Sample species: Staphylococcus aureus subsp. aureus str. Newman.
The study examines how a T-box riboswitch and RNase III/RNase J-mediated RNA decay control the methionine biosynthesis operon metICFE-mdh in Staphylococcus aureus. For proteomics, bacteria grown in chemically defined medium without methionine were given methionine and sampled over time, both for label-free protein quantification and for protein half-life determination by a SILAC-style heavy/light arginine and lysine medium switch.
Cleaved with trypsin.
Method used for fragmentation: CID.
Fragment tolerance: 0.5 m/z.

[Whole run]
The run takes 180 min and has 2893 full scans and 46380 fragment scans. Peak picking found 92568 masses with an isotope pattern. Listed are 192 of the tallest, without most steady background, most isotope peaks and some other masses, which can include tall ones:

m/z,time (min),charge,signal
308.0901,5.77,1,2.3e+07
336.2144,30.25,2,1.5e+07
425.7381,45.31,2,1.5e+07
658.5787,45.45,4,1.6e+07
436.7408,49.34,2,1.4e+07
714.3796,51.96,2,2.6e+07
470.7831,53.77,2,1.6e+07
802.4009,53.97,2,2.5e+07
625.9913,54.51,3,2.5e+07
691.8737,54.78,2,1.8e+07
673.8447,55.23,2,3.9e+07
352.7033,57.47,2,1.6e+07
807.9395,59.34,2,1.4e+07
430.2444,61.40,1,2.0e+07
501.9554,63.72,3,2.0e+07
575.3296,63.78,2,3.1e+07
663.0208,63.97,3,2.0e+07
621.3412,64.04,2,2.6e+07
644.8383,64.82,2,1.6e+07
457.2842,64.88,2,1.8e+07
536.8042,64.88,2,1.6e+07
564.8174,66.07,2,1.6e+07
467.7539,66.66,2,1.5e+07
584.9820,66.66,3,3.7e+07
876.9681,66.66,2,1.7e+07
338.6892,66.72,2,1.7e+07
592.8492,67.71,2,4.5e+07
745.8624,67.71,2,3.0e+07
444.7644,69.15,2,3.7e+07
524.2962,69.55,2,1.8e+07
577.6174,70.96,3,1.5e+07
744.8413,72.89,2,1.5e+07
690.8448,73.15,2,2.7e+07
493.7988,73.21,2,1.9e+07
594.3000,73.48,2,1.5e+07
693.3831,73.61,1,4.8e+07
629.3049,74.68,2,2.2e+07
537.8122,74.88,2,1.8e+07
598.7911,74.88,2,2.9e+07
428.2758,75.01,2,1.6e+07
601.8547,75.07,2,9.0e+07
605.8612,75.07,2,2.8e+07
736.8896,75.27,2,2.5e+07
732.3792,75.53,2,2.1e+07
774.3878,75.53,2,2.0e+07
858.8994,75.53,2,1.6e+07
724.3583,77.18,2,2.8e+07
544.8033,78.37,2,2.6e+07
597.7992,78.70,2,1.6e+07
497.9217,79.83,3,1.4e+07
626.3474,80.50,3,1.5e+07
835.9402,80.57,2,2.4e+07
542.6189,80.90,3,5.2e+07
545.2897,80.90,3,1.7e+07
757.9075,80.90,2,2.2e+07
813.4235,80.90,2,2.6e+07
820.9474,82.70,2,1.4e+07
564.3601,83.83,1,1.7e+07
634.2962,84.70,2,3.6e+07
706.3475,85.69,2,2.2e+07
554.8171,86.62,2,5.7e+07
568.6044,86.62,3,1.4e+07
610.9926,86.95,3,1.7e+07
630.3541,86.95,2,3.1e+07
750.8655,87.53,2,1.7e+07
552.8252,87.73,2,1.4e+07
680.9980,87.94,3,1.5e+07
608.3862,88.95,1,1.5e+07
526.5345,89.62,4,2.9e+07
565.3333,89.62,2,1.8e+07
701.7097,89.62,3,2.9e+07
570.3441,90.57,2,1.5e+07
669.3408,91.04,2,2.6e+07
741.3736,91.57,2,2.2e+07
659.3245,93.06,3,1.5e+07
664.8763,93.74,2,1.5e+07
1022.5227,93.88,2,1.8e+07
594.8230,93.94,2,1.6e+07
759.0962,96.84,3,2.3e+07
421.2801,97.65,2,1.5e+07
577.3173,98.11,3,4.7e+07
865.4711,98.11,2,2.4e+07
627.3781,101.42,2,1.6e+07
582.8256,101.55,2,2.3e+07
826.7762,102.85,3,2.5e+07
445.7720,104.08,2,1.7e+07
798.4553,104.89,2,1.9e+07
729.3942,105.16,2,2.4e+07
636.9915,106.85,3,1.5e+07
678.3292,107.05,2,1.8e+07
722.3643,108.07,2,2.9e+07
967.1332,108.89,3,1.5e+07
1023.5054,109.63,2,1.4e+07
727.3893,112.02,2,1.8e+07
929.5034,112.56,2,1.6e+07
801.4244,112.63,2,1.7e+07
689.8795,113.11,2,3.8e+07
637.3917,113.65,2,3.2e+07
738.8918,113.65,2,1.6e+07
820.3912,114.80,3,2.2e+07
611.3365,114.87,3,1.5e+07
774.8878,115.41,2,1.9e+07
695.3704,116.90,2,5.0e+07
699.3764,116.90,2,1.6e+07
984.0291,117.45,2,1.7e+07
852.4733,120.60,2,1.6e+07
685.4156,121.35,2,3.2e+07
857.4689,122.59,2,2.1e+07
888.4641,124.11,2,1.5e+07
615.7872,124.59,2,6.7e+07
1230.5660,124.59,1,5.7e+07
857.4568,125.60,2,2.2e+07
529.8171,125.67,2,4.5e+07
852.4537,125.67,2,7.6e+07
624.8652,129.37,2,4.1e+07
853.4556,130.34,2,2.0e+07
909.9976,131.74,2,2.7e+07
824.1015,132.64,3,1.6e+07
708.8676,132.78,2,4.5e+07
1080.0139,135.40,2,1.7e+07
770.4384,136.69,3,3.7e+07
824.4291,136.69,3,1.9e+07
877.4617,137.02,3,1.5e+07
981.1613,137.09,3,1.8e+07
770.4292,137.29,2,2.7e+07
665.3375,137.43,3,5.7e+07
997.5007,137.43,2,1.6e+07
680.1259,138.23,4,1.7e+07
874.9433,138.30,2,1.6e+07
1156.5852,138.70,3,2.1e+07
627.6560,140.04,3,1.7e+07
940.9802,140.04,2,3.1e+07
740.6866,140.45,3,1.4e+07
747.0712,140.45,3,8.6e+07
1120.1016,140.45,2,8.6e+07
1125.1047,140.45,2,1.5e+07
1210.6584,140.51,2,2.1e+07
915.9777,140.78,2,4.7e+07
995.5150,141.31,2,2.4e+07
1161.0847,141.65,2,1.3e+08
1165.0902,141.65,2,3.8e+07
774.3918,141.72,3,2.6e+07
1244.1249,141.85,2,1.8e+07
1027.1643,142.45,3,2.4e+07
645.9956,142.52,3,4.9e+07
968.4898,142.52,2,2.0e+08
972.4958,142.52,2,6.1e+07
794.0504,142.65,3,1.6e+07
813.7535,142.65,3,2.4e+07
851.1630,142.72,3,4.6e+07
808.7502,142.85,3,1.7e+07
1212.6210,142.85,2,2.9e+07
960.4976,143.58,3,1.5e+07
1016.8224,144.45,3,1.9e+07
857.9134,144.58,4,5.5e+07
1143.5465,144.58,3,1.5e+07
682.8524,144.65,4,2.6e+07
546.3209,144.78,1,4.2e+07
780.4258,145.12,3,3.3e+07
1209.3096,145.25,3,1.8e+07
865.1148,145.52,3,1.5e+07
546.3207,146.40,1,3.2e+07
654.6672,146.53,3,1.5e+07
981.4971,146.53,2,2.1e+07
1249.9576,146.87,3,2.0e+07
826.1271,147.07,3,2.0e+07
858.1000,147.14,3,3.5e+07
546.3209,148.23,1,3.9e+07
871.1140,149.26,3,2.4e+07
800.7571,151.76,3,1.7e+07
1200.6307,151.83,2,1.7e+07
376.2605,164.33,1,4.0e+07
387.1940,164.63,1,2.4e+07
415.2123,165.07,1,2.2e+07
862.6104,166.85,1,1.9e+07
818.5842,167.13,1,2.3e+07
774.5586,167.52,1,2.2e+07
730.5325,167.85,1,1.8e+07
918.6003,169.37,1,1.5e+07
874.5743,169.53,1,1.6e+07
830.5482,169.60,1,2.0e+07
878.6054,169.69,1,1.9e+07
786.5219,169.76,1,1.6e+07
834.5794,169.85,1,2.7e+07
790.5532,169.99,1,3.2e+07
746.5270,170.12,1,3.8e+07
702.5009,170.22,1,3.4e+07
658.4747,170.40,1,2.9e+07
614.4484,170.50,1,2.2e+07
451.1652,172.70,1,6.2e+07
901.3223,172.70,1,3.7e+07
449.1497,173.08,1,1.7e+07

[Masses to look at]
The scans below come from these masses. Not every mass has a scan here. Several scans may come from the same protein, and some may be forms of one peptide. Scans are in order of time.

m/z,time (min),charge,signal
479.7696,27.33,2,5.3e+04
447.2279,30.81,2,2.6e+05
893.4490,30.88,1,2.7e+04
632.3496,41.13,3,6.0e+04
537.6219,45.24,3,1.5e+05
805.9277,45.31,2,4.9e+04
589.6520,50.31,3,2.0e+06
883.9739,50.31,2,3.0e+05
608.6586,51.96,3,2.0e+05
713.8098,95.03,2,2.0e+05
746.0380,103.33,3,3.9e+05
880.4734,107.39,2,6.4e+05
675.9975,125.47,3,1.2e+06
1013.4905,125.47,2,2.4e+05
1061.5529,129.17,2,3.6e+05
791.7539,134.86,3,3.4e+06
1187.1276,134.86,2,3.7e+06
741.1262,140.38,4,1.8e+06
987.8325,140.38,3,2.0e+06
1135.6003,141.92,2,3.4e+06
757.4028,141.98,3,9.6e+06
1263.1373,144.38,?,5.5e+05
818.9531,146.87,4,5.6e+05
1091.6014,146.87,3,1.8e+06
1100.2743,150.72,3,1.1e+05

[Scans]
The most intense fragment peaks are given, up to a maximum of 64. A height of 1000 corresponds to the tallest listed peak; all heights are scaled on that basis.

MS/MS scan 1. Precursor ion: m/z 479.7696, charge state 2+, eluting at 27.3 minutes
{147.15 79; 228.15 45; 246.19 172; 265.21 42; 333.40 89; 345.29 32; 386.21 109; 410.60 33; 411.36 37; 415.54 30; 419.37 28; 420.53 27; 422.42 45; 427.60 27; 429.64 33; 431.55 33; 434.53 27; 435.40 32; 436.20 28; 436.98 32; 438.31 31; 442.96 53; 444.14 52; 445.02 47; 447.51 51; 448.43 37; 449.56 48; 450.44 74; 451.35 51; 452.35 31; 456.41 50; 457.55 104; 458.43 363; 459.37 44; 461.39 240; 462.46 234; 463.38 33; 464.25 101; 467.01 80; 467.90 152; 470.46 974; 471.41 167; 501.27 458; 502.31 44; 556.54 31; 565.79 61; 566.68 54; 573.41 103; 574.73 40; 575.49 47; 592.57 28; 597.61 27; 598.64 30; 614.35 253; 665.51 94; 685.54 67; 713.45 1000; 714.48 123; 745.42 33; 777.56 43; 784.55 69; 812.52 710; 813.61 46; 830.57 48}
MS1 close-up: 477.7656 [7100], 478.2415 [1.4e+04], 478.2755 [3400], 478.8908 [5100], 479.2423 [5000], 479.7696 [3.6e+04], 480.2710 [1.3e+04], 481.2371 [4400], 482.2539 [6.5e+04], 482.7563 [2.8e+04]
Annotated peaks: 147.15 is y1, 246.19 is y2, 345.29 is y3, 386.21 is b3, 458.43 is y4, 459.37 is y4 iso1, 470.46 is parent-18(2+), 501.27 is b4, 502.31 is b4 iso1, 573.41 is y5, 614.35 is b5, 713.45 is b6, 714.48 is b6 iso1, 745.42 is y7, 812.52 is b7, 813.61 is b7 iso1
Possible peptides: {"[+57.0215]-RGDDLVVK": "65%", "RGD[+57.0215]DLVVK": "10%"}
Source protein: Putative aldehyde dehydrogenase (SAV2122, Q99SD6), if the peptide is right

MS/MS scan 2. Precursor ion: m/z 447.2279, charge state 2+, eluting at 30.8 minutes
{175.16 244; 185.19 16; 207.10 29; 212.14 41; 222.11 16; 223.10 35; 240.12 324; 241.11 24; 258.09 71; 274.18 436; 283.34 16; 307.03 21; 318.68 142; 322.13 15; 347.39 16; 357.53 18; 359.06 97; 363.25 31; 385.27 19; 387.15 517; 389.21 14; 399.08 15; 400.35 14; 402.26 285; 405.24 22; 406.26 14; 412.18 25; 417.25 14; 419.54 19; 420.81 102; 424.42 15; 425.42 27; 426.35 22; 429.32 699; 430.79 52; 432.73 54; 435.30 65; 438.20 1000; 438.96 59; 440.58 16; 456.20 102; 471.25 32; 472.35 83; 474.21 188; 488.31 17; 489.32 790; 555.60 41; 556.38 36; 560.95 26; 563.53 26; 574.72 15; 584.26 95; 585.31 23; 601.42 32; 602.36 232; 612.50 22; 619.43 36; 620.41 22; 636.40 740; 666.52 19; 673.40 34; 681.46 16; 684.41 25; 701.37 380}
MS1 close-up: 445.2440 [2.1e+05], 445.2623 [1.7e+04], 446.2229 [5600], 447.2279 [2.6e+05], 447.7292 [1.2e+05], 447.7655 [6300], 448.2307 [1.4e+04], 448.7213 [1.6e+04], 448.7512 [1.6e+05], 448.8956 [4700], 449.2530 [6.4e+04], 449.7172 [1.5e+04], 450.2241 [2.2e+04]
Annotated peaks: 175.16 is y1, 240.12 is b2-18, 258.09 is b2, 274.18 is y2, 318.68 is y5(2+), 387.15 is b3-18, 402.26 is y3, 405.24 is b3, 438.20 is parent-18(2+), 471.25 is y4-18, 472.35 is y4-17, 474.21 is b4-18, 489.32 is y4, 602.36 is b5-18, 619.43 is y5-17, 636.40 is y5, 701.37 is b6-18
Possible peptides: {"EQFSQVR": "98%"}
Source protein: Putative aldehyde dehydrogenase (SAV2122, Q99SD6)

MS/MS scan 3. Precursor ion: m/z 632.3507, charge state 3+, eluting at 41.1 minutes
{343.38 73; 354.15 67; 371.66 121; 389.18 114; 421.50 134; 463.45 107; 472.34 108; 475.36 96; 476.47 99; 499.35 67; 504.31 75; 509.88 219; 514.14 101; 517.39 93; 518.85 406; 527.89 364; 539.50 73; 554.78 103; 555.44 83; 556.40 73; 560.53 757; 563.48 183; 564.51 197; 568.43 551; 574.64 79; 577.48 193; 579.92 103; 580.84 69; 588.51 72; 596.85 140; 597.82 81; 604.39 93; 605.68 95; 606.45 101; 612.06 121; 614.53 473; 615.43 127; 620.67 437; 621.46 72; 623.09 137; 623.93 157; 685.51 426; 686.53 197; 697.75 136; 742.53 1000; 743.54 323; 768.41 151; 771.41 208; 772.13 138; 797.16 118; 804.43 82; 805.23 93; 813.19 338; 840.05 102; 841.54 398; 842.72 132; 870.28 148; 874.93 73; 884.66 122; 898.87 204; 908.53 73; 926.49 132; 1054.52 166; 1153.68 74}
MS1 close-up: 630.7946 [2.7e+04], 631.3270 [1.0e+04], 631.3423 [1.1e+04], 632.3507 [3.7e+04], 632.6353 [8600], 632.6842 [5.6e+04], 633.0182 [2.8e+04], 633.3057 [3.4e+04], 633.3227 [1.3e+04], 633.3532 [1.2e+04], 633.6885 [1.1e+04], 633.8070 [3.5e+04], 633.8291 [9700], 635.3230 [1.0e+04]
Annotated peaks: 343.38 is y6(2+), 421.50 is y8(2+), 475.36 is y4, 476.47 is y9-18(2+), 518.85 is b10-18(2+), 527.89 is b10(2+), 564.51 is y11(2+), 568.43 is b11-18(2+), 577.48 is b11(2+), 588.51 is y5, 596.85 is b12-18(2+), 685.51 is y6, 742.53 is y7, 743.54 is y7 iso1, 768.41 is b7, 813.19 is y15(2+), 841.54 is y8, 842.72 is y8 iso1, 870.28 is y16(2+), 874.93 is b17(2+), 898.87 is y17(2+), 908.53 is b9-18, 926.49 is b9, 1054.52 is b10, 1153.68 is b11
Possible peptides: {"VGNPREDGTQVGPIISKK": "99%"}
Source protein: Putative aldehyde dehydrogenase (SAV2122, Q99SD6)

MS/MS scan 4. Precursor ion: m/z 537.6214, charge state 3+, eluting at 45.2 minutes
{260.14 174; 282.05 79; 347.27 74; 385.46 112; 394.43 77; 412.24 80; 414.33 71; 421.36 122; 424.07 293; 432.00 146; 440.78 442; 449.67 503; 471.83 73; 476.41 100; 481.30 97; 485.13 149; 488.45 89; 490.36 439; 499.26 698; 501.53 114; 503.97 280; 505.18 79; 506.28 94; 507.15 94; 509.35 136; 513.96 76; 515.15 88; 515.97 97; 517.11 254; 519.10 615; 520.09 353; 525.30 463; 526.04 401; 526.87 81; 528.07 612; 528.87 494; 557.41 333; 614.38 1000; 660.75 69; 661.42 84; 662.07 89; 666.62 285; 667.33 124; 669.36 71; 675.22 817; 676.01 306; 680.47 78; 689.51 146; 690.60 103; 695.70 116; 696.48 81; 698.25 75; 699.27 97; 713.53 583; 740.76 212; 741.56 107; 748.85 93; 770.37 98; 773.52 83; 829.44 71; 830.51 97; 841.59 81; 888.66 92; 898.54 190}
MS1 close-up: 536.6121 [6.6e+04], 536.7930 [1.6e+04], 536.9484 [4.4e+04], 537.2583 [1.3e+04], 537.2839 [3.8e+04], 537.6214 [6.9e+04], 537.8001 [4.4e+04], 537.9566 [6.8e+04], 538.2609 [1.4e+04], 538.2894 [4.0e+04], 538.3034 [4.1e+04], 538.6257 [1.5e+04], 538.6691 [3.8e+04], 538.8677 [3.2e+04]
Annotated peaks: 347.27 is y3, 412.24 is y8-18(2+), 421.36 is y8(2+), 449.67 is b8(2+), 471.83 is y9(2+), 499.26 is b9(2+), 528.07 is b10(2+), 557.41 is y5, 614.38 is y6, 669.36 is b6, 680.47 is b13-18(2+), 689.51 is b13(2+), 713.53 is y7, 748.85 is y14(2+), 770.37 is b7, 841.59 is y8, 898.54 is b8
Possible peptides: {"NPREDGTQVGPIISK": "99%"}
Source protein: Putative aldehyde dehydrogenase (SAV2122, Q99SD6)

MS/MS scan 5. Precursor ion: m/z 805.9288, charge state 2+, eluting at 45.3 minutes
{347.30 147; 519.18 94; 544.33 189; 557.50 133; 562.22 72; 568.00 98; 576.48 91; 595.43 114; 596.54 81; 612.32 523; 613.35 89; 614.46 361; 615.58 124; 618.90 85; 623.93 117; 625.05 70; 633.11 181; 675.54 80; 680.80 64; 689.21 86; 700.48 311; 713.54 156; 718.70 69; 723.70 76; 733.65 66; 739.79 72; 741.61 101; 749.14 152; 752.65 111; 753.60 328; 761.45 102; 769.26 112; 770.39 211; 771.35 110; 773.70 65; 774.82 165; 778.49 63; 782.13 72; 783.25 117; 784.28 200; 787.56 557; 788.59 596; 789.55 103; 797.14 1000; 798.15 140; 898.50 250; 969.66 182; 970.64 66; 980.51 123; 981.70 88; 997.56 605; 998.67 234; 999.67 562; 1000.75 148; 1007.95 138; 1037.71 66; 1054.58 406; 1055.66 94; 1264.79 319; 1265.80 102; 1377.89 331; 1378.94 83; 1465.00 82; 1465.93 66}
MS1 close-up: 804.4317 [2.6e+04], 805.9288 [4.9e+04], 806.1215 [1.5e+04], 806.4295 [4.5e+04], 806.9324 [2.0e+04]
The same neutral mass as scan 4, in a different charge state and at about the same time. Shared peaks include that scan's b7, b8, y3, y5, y6, y7 and y14(2+).
Annotated peaks: 347.30 is y3, 557.50 is y5, 576.48 is b11(2+), 595.43 is b5-17, 612.32 is b5, 613.35 is b5 iso1, 614.46 is y6, 615.58 is y6 iso1, 633.11 is b12(2+), 700.48 is y13(2+), 713.54 is y7, 749.14 is y14(2+), 770.39 is b7, 771.35 is b7 iso1, 797.14 is parent-18(2+), 898.50 is b8, 980.51 is b9-17, 997.56 is b9, 998.67 is b9 iso1, 999.67 is y10, 1000.75 is y10 iso1, 1037.71 is b10-17, 1054.58 is b10, 1055.66 is b10 iso1, 1264.79 is b12, 1265.80 is b12 iso1, 1377.89 is b13, 1378.94 is b13 iso1
Possible peptides: {"NPREDGTQVGPIISK": "99%"}
Source protein: Putative aldehyde dehydrogenase (SAV2122, Q99SD6)

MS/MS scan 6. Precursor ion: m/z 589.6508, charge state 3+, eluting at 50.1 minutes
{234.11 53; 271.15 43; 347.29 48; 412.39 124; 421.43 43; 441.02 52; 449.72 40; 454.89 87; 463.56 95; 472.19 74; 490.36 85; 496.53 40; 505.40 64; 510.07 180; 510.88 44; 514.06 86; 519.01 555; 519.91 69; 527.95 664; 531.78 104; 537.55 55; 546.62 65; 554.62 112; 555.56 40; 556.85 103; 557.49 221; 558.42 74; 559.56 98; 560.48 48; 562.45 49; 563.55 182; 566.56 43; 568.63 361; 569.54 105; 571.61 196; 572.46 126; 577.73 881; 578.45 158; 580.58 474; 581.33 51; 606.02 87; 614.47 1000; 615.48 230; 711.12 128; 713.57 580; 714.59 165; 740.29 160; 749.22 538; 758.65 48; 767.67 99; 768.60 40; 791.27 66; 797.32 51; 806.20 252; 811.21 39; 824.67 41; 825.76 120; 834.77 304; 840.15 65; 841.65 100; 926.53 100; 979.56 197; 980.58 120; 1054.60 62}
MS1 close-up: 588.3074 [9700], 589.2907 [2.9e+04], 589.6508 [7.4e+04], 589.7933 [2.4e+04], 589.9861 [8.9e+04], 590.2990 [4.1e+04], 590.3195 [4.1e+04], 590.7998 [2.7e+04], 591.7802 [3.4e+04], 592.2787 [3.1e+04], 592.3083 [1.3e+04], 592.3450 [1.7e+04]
Compared with scan 3, this peptide measures about 128.10 Da lighter. Recurring here: scan 3's b9, b10, b10(2+) and b11(2+). Moved by the same mass, divided by the ion's charge: scan 3's b17(2+) to 811.21 (b16(2+) here), y4 to 347.29 (y3 here), y6 to 557.49 (y5 here), y7 to 614.47 (y6 here), y8 to 713.57 (y7 here).
Annotated peaks: 234.11 is y2, 271.15 is b3, 347.29 is y3, 412.39 is y8-18(2+), 421.43 is y8(2+), 454.89 is b9-18(2+), 472.19 is y9(2+), 519.01 is b10-18(2+), 527.95 is b10(2+), 556.85 is y16(3+), 557.49 is y5, 558.42 is y5 iso1, 568.63 is b11-18(2+), 577.73 is b11(2+), 606.02 is b12(2+), 614.47 is y6, 615.48 is y6 iso1, 711.12 is b14(2+), 713.57 is y7, 714.59 is y7 iso1, 749.22 is y14(2+), 767.67 is b15(2+), 806.20 is y15(2+), 811.21 is b16(2+), 825.76 is y16-18(2+) or b8, 834.77 is y16(2+), 841.65 is y8, 926.53 is b9, 1054.60 is b10
Possible peptides: {"VGNPREDGTQVGPIISK": "99%"}
Source protein: Putative aldehyde dehydrogenase (SAV2122, Q99SD6)

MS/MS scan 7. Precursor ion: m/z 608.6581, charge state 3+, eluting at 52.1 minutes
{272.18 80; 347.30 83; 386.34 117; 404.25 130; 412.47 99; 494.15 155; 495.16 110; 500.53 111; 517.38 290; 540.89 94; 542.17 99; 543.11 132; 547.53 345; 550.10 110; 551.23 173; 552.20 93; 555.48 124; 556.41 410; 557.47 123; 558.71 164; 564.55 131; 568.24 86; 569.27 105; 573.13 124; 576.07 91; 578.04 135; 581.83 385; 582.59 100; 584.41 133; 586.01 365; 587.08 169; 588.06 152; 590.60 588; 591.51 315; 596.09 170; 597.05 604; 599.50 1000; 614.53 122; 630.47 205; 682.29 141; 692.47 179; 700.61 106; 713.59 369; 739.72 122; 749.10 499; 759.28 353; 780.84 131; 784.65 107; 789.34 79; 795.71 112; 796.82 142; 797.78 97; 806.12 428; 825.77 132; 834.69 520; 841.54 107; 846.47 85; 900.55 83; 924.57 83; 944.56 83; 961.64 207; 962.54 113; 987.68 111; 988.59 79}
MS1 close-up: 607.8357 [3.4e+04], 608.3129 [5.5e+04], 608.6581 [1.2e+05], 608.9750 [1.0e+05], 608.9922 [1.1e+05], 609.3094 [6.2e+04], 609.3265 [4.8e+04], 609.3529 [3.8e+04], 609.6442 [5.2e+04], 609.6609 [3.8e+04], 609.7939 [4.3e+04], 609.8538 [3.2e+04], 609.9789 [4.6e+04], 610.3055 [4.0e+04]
Compared with scan 6, this peptide measures about 57.02 Da heavier. Recurring here: scan 6's y3, y6, y7, y8, y14(2+), y15(2+) and y16(2+). Shifted by that mass, divided by the ion's charge: scan 6's b10(2+) to 556.41, y9(2+) to 500.53 (y10(2+) here).
Annotated peaks: 347.30 is y3, 500.53 is y10(2+), 556.41 is b10(2+), 614.53 is y6, 700.61 is y13(2+), 713.59 is y7, 749.10 is y14(2+), 806.12 is y15(2+), 834.69 is y16(2+), 841.54 is y8
Possible peptides: {"[+57.0215]-VGNPREDGTQVGPIISK": "80%"}
Source protein: Putative aldehyde dehydrogenase (SAV2122, Q99SD6), if the peptide is right

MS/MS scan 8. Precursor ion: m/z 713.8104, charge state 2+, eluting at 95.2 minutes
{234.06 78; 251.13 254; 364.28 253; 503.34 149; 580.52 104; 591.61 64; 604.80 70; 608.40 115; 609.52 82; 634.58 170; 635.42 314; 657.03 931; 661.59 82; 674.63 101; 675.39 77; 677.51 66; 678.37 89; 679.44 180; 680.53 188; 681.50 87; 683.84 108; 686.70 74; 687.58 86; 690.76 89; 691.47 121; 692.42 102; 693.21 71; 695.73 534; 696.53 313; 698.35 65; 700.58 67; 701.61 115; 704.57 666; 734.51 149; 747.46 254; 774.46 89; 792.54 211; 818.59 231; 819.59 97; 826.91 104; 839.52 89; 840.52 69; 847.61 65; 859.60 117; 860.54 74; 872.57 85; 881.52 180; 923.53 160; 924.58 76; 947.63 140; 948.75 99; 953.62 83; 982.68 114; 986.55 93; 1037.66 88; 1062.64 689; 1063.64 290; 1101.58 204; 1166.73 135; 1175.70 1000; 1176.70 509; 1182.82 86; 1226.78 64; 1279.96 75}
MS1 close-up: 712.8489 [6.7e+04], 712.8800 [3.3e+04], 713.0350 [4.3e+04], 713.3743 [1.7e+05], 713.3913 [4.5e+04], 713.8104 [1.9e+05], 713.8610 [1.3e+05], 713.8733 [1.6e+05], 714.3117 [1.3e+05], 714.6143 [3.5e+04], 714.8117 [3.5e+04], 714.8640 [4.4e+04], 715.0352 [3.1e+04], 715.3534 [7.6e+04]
Annotated peaks: 580.52 is y4, 704.57 is parent-18(2+), 872.57 is y6, 986.55 is y7, 1101.58 is y8
Possible peptides: {"[+26.0157]-DALDNYEFEER": "25%"}
Source protein: Putative aldehyde dehydrogenase (SAV2122, Q99SD6), if the peptide is right

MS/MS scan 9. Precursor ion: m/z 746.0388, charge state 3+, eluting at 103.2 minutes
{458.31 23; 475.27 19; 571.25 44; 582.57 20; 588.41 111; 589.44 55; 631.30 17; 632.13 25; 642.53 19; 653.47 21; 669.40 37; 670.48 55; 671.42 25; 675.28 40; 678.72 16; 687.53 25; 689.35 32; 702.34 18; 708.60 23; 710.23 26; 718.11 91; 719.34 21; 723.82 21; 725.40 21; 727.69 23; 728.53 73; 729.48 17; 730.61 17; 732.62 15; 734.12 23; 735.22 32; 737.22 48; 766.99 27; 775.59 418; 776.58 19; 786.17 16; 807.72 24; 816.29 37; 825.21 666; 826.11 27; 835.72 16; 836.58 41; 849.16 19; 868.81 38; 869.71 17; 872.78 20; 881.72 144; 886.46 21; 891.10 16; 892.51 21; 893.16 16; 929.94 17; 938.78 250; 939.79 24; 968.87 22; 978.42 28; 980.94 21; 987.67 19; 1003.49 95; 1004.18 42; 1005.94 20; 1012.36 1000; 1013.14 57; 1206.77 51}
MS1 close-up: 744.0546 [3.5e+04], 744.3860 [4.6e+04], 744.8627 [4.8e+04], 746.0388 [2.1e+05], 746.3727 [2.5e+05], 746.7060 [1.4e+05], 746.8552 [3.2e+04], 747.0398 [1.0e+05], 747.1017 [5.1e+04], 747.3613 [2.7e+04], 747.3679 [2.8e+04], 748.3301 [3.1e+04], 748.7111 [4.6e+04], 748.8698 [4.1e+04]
Annotated peaks: 718.11 is y14(2+), 978.42 is y9
Possible peptides: {"GVFNLVNGDGADVGNPLSEHPK": "60%"}
Source protein: a variant or close relative of Putative aldehyde dehydrogenase (SAV2122, Q99SD6), if the peptide is right

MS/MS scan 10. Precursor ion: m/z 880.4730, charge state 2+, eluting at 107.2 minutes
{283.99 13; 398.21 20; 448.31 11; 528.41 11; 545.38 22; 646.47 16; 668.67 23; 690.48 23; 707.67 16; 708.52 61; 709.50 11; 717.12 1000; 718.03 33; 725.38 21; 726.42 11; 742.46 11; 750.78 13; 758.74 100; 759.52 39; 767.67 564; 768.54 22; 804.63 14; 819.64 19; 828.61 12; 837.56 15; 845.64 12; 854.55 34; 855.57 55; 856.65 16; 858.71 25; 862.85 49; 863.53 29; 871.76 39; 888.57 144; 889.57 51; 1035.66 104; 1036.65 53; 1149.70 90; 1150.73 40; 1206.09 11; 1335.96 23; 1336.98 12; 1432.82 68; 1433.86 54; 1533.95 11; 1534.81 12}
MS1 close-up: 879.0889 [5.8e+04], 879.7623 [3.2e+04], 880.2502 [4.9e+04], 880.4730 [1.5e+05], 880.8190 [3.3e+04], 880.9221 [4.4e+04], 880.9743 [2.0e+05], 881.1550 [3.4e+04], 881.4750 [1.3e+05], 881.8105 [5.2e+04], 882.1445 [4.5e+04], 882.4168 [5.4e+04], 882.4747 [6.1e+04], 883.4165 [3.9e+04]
Annotated peaks: 668.67 is y11(2+), 690.48 is y6, 708.52 is b6-17, 709.50 is b6-17 iso1, 717.12 is y12(2+), 725.38 is b6, 726.42 is b6 iso1, 758.74 is y13-18(2+), 767.67 is y13(2+), 854.55 is b7-18, 855.57 is b7-17, 856.65 is b7-17 iso1, 871.76 is parent-18(2+), 888.57 is y8, 889.57 is y8 iso1, 1035.66 is y9, 1036.65 is y9 iso1, 1149.70 is y10, 1150.73 is y10 iso1, 1432.82 is y12, 1433.86 is y12 iso1
Possible peptides: {"LITPWNFPTNQTSLK": "99%"}
Source protein: Putative aldehyde dehydrogenase (SAV2122, Q99SD6)

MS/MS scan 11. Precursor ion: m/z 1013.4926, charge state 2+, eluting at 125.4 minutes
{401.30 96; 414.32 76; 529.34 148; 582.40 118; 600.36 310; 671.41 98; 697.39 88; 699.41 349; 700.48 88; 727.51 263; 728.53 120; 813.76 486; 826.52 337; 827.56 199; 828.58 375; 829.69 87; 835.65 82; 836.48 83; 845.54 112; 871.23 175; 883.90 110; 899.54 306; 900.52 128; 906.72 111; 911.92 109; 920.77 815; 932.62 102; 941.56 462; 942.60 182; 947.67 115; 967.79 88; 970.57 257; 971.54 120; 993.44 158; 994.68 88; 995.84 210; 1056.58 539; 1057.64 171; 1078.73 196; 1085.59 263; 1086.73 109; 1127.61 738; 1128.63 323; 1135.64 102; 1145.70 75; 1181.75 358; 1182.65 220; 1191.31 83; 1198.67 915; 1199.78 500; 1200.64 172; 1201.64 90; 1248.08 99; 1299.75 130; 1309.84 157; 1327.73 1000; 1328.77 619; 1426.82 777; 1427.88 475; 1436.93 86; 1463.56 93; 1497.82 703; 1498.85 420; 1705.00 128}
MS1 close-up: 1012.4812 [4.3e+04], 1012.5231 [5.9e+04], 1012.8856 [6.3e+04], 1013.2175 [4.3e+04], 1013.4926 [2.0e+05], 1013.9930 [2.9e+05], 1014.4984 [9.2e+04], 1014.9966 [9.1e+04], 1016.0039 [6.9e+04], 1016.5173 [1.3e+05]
Annotated peaks: 401.30 is b4, 529.34 is b5, 582.40 is b6-18, 600.36 is b6, 671.41 is a7, 699.41 is b7, 700.48 is b7 iso1, 727.51 is y5, 728.53 is y5 iso1, 813.76 is y14(2+), 826.52 is y6, 827.56 is y6 iso1, 828.58 is b8, 829.69 is b8 iso1, 871.23 is y15(2+), 899.54 is b9, 900.52 is b9 iso1, 920.77 is y16(2+), 941.56 is y7, 942.60 is y7 iso1, 970.57 is b10, 971.54 is b10 iso1, 1056.58 is y8, 1057.64 is y8 iso1, 1085.59 is b11, 1086.73 is b11 iso1, 1127.61 is y9, 1128.63 is y9 iso1, 1198.67 is y10, 1199.78 is y10 iso1, 1200.64 is b12, 1201.64 is b12 iso1, 1299.75 is b13, 1327.73 is y11, 1328.77 is y11 iso1, 1426.82 is y12, 1427.88 is y12 iso1, 1497.82 is y13, 1498.85 is y13 iso1, 1705.00 is b16
Possible peptides: {"ADVDKAVEAADDVYLEFR": "99%"}
Source protein: Putative aldehyde dehydrogenase (SAV2122, Q99SD6)

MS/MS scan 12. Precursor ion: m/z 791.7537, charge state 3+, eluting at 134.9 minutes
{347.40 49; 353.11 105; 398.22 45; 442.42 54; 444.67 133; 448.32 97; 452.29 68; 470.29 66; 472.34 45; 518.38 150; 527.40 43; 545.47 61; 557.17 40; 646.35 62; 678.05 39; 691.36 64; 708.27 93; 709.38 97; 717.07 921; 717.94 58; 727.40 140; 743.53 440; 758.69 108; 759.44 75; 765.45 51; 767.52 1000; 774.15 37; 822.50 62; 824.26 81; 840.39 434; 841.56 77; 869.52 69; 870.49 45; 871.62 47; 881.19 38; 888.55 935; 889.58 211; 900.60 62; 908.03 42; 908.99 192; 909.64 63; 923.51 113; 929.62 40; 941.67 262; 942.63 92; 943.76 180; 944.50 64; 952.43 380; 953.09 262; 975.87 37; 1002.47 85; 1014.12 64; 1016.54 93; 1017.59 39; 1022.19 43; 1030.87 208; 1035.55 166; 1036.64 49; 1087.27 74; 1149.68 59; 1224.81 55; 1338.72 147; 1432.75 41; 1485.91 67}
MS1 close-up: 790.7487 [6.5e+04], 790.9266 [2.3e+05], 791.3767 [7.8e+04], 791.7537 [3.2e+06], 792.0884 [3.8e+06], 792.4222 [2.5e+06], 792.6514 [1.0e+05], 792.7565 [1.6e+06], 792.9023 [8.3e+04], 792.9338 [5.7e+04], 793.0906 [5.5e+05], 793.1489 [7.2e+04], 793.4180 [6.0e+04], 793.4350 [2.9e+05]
Relative to scan 10, the neutral mass is about 613.31 Da heavier. Shared peaks include that scan's y8, y9, y10, y12, y12(2+) and y13(2+). Shifted by that mass: that scan's b6 to 1338.72 (b13 here).
Annotated peaks: 353.11 is b4-18, 444.67 is y8(2+), 448.32 is y4, 452.29 is b5-18, 470.29 is b5, 518.38 is y9(2+), 557.17 is b6, 709.38 is b8-18, 717.07 is y12(2+), 727.40 is b8, 743.53 is b14(2+), 767.52 is y13(2+), 822.50 is b9-18, 824.26 is y14(2+), 840.39 is b9, 841.56 is b9 iso1, 888.55 is y8, 889.58 is y8 iso1, 908.99 is y16(2+), 923.51 is b10-18, 941.67 is b10, 942.63 is b10 iso1, 943.76 is y17-18(2+), 952.43 is y17(2+), 1002.47 is y18(2+), 1014.12 is b19(2+), 1030.87 is y19(2+), 1035.55 is y9, 1036.64 is y9 iso1, 1087.27 is y20(2+), 1149.68 is y10, 1224.81 is b12, 1338.72 is b13, 1432.75 is y12, 1485.91 is b14
Possible peptides: {"EAIGVSGLITPWNFPTNQTSLK": "99%"}
Source protein: Putative aldehyde dehydrogenase (SAV2122, Q99SD6)

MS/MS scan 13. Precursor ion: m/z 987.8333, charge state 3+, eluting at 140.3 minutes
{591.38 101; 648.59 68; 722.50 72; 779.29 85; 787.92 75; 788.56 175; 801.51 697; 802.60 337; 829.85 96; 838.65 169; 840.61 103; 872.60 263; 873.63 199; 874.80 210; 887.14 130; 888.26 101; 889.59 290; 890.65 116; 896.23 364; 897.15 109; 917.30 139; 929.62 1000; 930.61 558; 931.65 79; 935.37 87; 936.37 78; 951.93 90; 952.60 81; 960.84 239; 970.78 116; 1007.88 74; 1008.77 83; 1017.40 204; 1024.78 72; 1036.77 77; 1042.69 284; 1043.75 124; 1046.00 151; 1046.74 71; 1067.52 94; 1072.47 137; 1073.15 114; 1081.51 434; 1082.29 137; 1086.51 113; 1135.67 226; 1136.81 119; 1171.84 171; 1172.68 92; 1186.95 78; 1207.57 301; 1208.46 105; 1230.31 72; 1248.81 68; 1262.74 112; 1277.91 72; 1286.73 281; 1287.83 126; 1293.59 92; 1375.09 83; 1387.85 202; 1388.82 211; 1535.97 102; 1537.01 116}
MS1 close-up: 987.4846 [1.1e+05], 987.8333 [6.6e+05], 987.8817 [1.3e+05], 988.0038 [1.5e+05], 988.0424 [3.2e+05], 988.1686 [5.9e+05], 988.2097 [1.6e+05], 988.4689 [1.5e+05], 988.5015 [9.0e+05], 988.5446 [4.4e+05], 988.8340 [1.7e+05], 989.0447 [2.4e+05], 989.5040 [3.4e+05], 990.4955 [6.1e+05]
Annotated peaks: 591.38 is y5, 787.92 is b13(2+), 801.51 is y7, 802.60 is y7 iso1, 838.65 is b14(2+), 872.60 is y8, 887.14 is b15-18(2+) or b24(3+), 896.23 is b15(2+), 929.62 is y9, 930.61 is y9 iso1, 935.37 is b7, 960.84 is b16(2+), 1017.40 is b17(2+), 1024.78 is y10-18, 1036.77 is b18-18(2+), 1042.69 is y10, 1043.75 is y10 iso1, 1081.51 is b19(2+), 1135.67 is y21(2+) or a9, 1171.84 is y11, 1172.68 is y11 iso1, 1262.74 is b10, 1286.73 is y12, 1287.83 is y12 iso1, 1387.85 is y13, 1388.82 is y13 iso1
Possible peptides: {"EYENRKDDIVQAITDELGAPLSLSER": "90%"}
Source protein: Putative aldehyde dehydrogenase (SAV2122, Q99SD6)

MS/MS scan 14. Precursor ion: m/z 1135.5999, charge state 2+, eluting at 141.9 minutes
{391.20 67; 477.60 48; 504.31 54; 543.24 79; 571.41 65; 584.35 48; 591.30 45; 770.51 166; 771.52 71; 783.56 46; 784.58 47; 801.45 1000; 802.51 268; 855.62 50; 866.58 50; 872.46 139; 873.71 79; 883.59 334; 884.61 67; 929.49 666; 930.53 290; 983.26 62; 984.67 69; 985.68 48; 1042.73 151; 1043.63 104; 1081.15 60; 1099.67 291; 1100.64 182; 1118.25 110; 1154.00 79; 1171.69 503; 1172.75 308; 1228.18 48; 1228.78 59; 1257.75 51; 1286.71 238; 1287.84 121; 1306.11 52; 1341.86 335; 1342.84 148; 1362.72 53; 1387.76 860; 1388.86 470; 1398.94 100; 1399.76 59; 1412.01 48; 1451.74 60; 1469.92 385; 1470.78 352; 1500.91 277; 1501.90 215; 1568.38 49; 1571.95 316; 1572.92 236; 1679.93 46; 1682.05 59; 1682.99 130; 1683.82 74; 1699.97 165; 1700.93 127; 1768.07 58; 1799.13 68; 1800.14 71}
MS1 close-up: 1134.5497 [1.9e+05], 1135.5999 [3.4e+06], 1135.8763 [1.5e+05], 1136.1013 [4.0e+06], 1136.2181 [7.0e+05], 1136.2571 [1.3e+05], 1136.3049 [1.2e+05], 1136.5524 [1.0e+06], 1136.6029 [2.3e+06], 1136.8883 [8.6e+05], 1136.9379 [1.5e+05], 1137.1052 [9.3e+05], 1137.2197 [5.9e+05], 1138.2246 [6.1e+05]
Compared with scan 13, the neutral mass is about 691.29 Da lighter. The peaks in common include that scan's y5, y7, y8, y9, y10, y11, y12 and y13. Moved by the same mass: that scan's b10 to 571.41 (b5 here).
Annotated peaks: 391.20 is y3, 504.31 is y4, 571.41 is b5, 591.30 is y5, 770.51 is b7, 771.52 is b7 iso1, 783.56 is y7-18, 784.58 is y7-17, 801.45 is y7, 802.51 is y7 iso1, 866.58 is b8-17, 872.46 is y8, 883.59 is b8, 884.61 is b8 iso1, 929.49 is y9, 930.53 is y9 iso1, 984.67 is b9, 985.68 is b9 iso1, 1042.73 is y10, 1043.63 is y10 iso1, 1099.67 is b10, 1100.64 is b10 iso1, 1171.69 is y11, 1172.75 is y11 iso1, 1228.78 is b11, 1286.71 is y12, 1287.84 is y12 iso1, 1341.86 is b12, 1342.84 is b12 iso1, 1387.76 is y13, 1388.86 is y13 iso1, 1398.94 is b13, 1399.76 is b13 iso1, 1451.74 is b14-18, 1469.92 is b14, 1470.78 is b14 iso1, 1500.91 is y14, 1501.90 is y14 iso1, 1571.95 is y15, 1572.92 is y15 iso1, 1679.93 is b16, 1682.05 is y16-18, 1682.99 is y16-17, 1683.82 is y16-17 iso1, 1699.97 is y16, 1700.93 is y16 iso1, 1799.13 is y17, 1800.14 is y17 iso1
Possible peptides: {"KDDIVQAITDELGAPLSLSER": "99%"}
Source protein: Putative aldehyde dehydrogenase (SAV2122, Q99SD6)

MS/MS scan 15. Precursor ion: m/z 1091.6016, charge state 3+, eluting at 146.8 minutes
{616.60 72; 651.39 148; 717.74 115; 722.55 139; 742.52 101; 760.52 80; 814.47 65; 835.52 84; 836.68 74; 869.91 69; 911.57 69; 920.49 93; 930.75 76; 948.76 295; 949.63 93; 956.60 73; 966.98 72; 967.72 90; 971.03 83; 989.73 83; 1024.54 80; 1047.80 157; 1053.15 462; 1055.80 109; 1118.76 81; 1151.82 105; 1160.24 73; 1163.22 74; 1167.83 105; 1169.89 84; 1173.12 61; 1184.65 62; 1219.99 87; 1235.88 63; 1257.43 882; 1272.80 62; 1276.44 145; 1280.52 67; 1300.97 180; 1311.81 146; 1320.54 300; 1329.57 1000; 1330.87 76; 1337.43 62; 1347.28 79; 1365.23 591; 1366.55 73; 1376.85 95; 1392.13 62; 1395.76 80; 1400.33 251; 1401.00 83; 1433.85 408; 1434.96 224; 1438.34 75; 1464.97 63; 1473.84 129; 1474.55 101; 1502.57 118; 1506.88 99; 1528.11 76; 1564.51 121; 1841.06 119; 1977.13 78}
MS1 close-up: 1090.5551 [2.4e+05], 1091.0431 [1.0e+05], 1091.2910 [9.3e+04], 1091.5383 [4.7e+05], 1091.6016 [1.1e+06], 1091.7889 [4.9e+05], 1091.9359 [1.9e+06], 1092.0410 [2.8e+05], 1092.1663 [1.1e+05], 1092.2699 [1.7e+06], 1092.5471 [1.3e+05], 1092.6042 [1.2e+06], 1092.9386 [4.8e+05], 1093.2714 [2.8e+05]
Annotated peaks: 616.60 is b7, 651.39 is y5, 717.74 is y13(2+), 722.55 is y6, 742.52 is b9-18, 760.52 is b9, 835.52 is y7, 911.57 is b19-18(2+), 920.49 is b19(2+), 930.75 is y8-18, 948.76 is y8, 949.63 is y8 iso1, 956.60 is b11, 1047.80 is y9, 1053.15 is y19(2+), 1055.80 is b12, 1118.76 is y10, 1163.22 is b24(2+), 1219.99 is b25(2+), 1257.43 is y23(2+), 1276.44 is b26(2+), 1300.97 is y24(2+), 1311.81 is b27(2+), 1320.54 is y25-18(2+), 1329.57 is y25(2+), 1365.23 is y26(2+), 1400.33 is y27(2+), 1433.85 is y13, 1434.96 is y13 iso1, 1464.97 is y28-18(2+), 1473.84 is y28(2+), 1977.13 is y18
Possible peptides: {"LAAAFAAGSPVVLKPSEETPFAAVILAEIFDK": "99%"}
Source protein: Putative aldehyde dehydrogenase (SAV2122, Q99SD6)

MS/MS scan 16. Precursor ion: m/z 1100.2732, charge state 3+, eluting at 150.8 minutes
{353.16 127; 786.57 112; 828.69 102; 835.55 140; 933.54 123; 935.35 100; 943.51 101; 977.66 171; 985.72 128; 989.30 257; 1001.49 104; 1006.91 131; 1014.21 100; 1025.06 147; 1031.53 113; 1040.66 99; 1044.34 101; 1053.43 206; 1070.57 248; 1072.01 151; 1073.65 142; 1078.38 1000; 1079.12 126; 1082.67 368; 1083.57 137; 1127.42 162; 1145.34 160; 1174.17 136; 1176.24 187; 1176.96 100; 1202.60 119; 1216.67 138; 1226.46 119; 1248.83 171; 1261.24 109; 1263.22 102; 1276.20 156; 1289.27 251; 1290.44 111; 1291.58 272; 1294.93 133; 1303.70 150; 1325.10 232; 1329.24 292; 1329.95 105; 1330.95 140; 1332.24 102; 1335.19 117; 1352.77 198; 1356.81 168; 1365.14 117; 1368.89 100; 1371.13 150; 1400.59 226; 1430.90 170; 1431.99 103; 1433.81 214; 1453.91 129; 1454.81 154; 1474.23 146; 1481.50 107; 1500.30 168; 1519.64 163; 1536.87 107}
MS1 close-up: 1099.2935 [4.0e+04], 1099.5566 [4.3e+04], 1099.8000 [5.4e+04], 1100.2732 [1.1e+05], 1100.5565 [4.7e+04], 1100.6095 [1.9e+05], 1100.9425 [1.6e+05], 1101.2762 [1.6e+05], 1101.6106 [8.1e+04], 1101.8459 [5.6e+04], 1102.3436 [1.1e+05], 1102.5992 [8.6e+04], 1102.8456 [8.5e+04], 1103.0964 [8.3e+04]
Annotated peaks: 353.16 is b4, 786.57 is b9, 835.55 is y7, 933.54 is b19(2+), 989.30 is y18(2+), 1176.24 is b24(2+), 1289.27 is b26(2+), 1325.10 is b27(2+), 1329.24 is y25(2+), 1365.14 is y26(2+), 1400.59 is y27(2+), 1433.81 is y13, 1474.23 is y28(2+), 1519.64 is b30(2+)
Possible peptides: {"[+26.0157]-LAAAFAAGSPVVLKPSEETPFAAVILAEIFDK": "35%"}
Source protein: Putative aldehyde dehydrogenase (SAV2122, Q99SD6), if the peptide is right

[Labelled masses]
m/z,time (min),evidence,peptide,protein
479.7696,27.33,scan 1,[+57.0215]-RGDDLVVK (uncertain),"SAV2122, if the peptide is right"
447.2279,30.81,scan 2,EQFSQVR,SAV2122
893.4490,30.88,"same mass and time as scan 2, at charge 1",EQFSQVR,SAV2122
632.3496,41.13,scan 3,VGNPREDGTQVGPIISKK,SAV2122
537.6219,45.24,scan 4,NPREDGTQVGPIISK,SAV2122
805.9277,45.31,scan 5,NPREDGTQVGPIISK,SAV2122
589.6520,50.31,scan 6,VGNPREDGTQVGPIISK,SAV2122
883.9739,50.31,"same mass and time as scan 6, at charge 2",VGNPREDGTQVGPIISK,SAV2122
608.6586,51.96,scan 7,[+57.0215]-VGNPREDGTQVGPIISK (uncertain),"SAV2122, if the peptide is right"
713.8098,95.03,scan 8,[+26.0157]-DALDNYEFEER (only a guess),"SAV2122, if the peptide is right"
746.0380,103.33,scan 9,GVFNLVNGDGADVGNPLSEHPK (uncertain),"a variant or close relative of SAV2122, if the peptide is right"
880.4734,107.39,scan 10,LITPWNFPTNQTSLK,SAV2122
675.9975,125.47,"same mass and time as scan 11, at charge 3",ADVDKAVEAADDVYLEFR,SAV2122
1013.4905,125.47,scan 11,ADVDKAVEAADDVYLEFR,SAV2122
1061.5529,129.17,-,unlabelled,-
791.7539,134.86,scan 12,EAIGVSGLITPWNFPTNQTSLK,SAV2122
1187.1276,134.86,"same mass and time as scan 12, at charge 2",EAIGVSGLITPWNFPTNQTSLK,SAV2122
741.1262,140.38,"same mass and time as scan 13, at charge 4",EYENRKDDIVQAITDELGAPLSLSER,SAV2122
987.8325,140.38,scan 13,EYENRKDDIVQAITDELGAPLSLSER,SAV2122
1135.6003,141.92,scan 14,KDDIVQAITDELGAPLSLSER,SAV2122
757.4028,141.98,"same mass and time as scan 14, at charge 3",KDDIVQAITDELGAPLSLSER,SAV2122
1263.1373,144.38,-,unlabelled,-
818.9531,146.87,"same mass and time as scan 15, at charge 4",LAAAFAAGSPVVLKPSEETPFAAVILAEIFDK,SAV2122
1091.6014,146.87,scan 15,LAAAFAAGSPVVLKPSEETPFAAVILAEIFDK,SAV2122
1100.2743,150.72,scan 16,[+26.0157]-LAAAFAAGSPVVLKPSEETPFAAVILAEIFDK (only a guess),"SAV2122, if the peptide is right"

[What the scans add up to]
- Scans 2, 3, 4, 5, 6, 10, 11, 12, 13, 14 and 15: 10 peptides of Putative aldehyde dehydrogenase (SAV2122, Q99SD6). These scans cover residues 42-59, 76-101, 135-188 and 301-325 of its 475 residues. Scans 1, 7, 8, 9 and 16 may belong here too.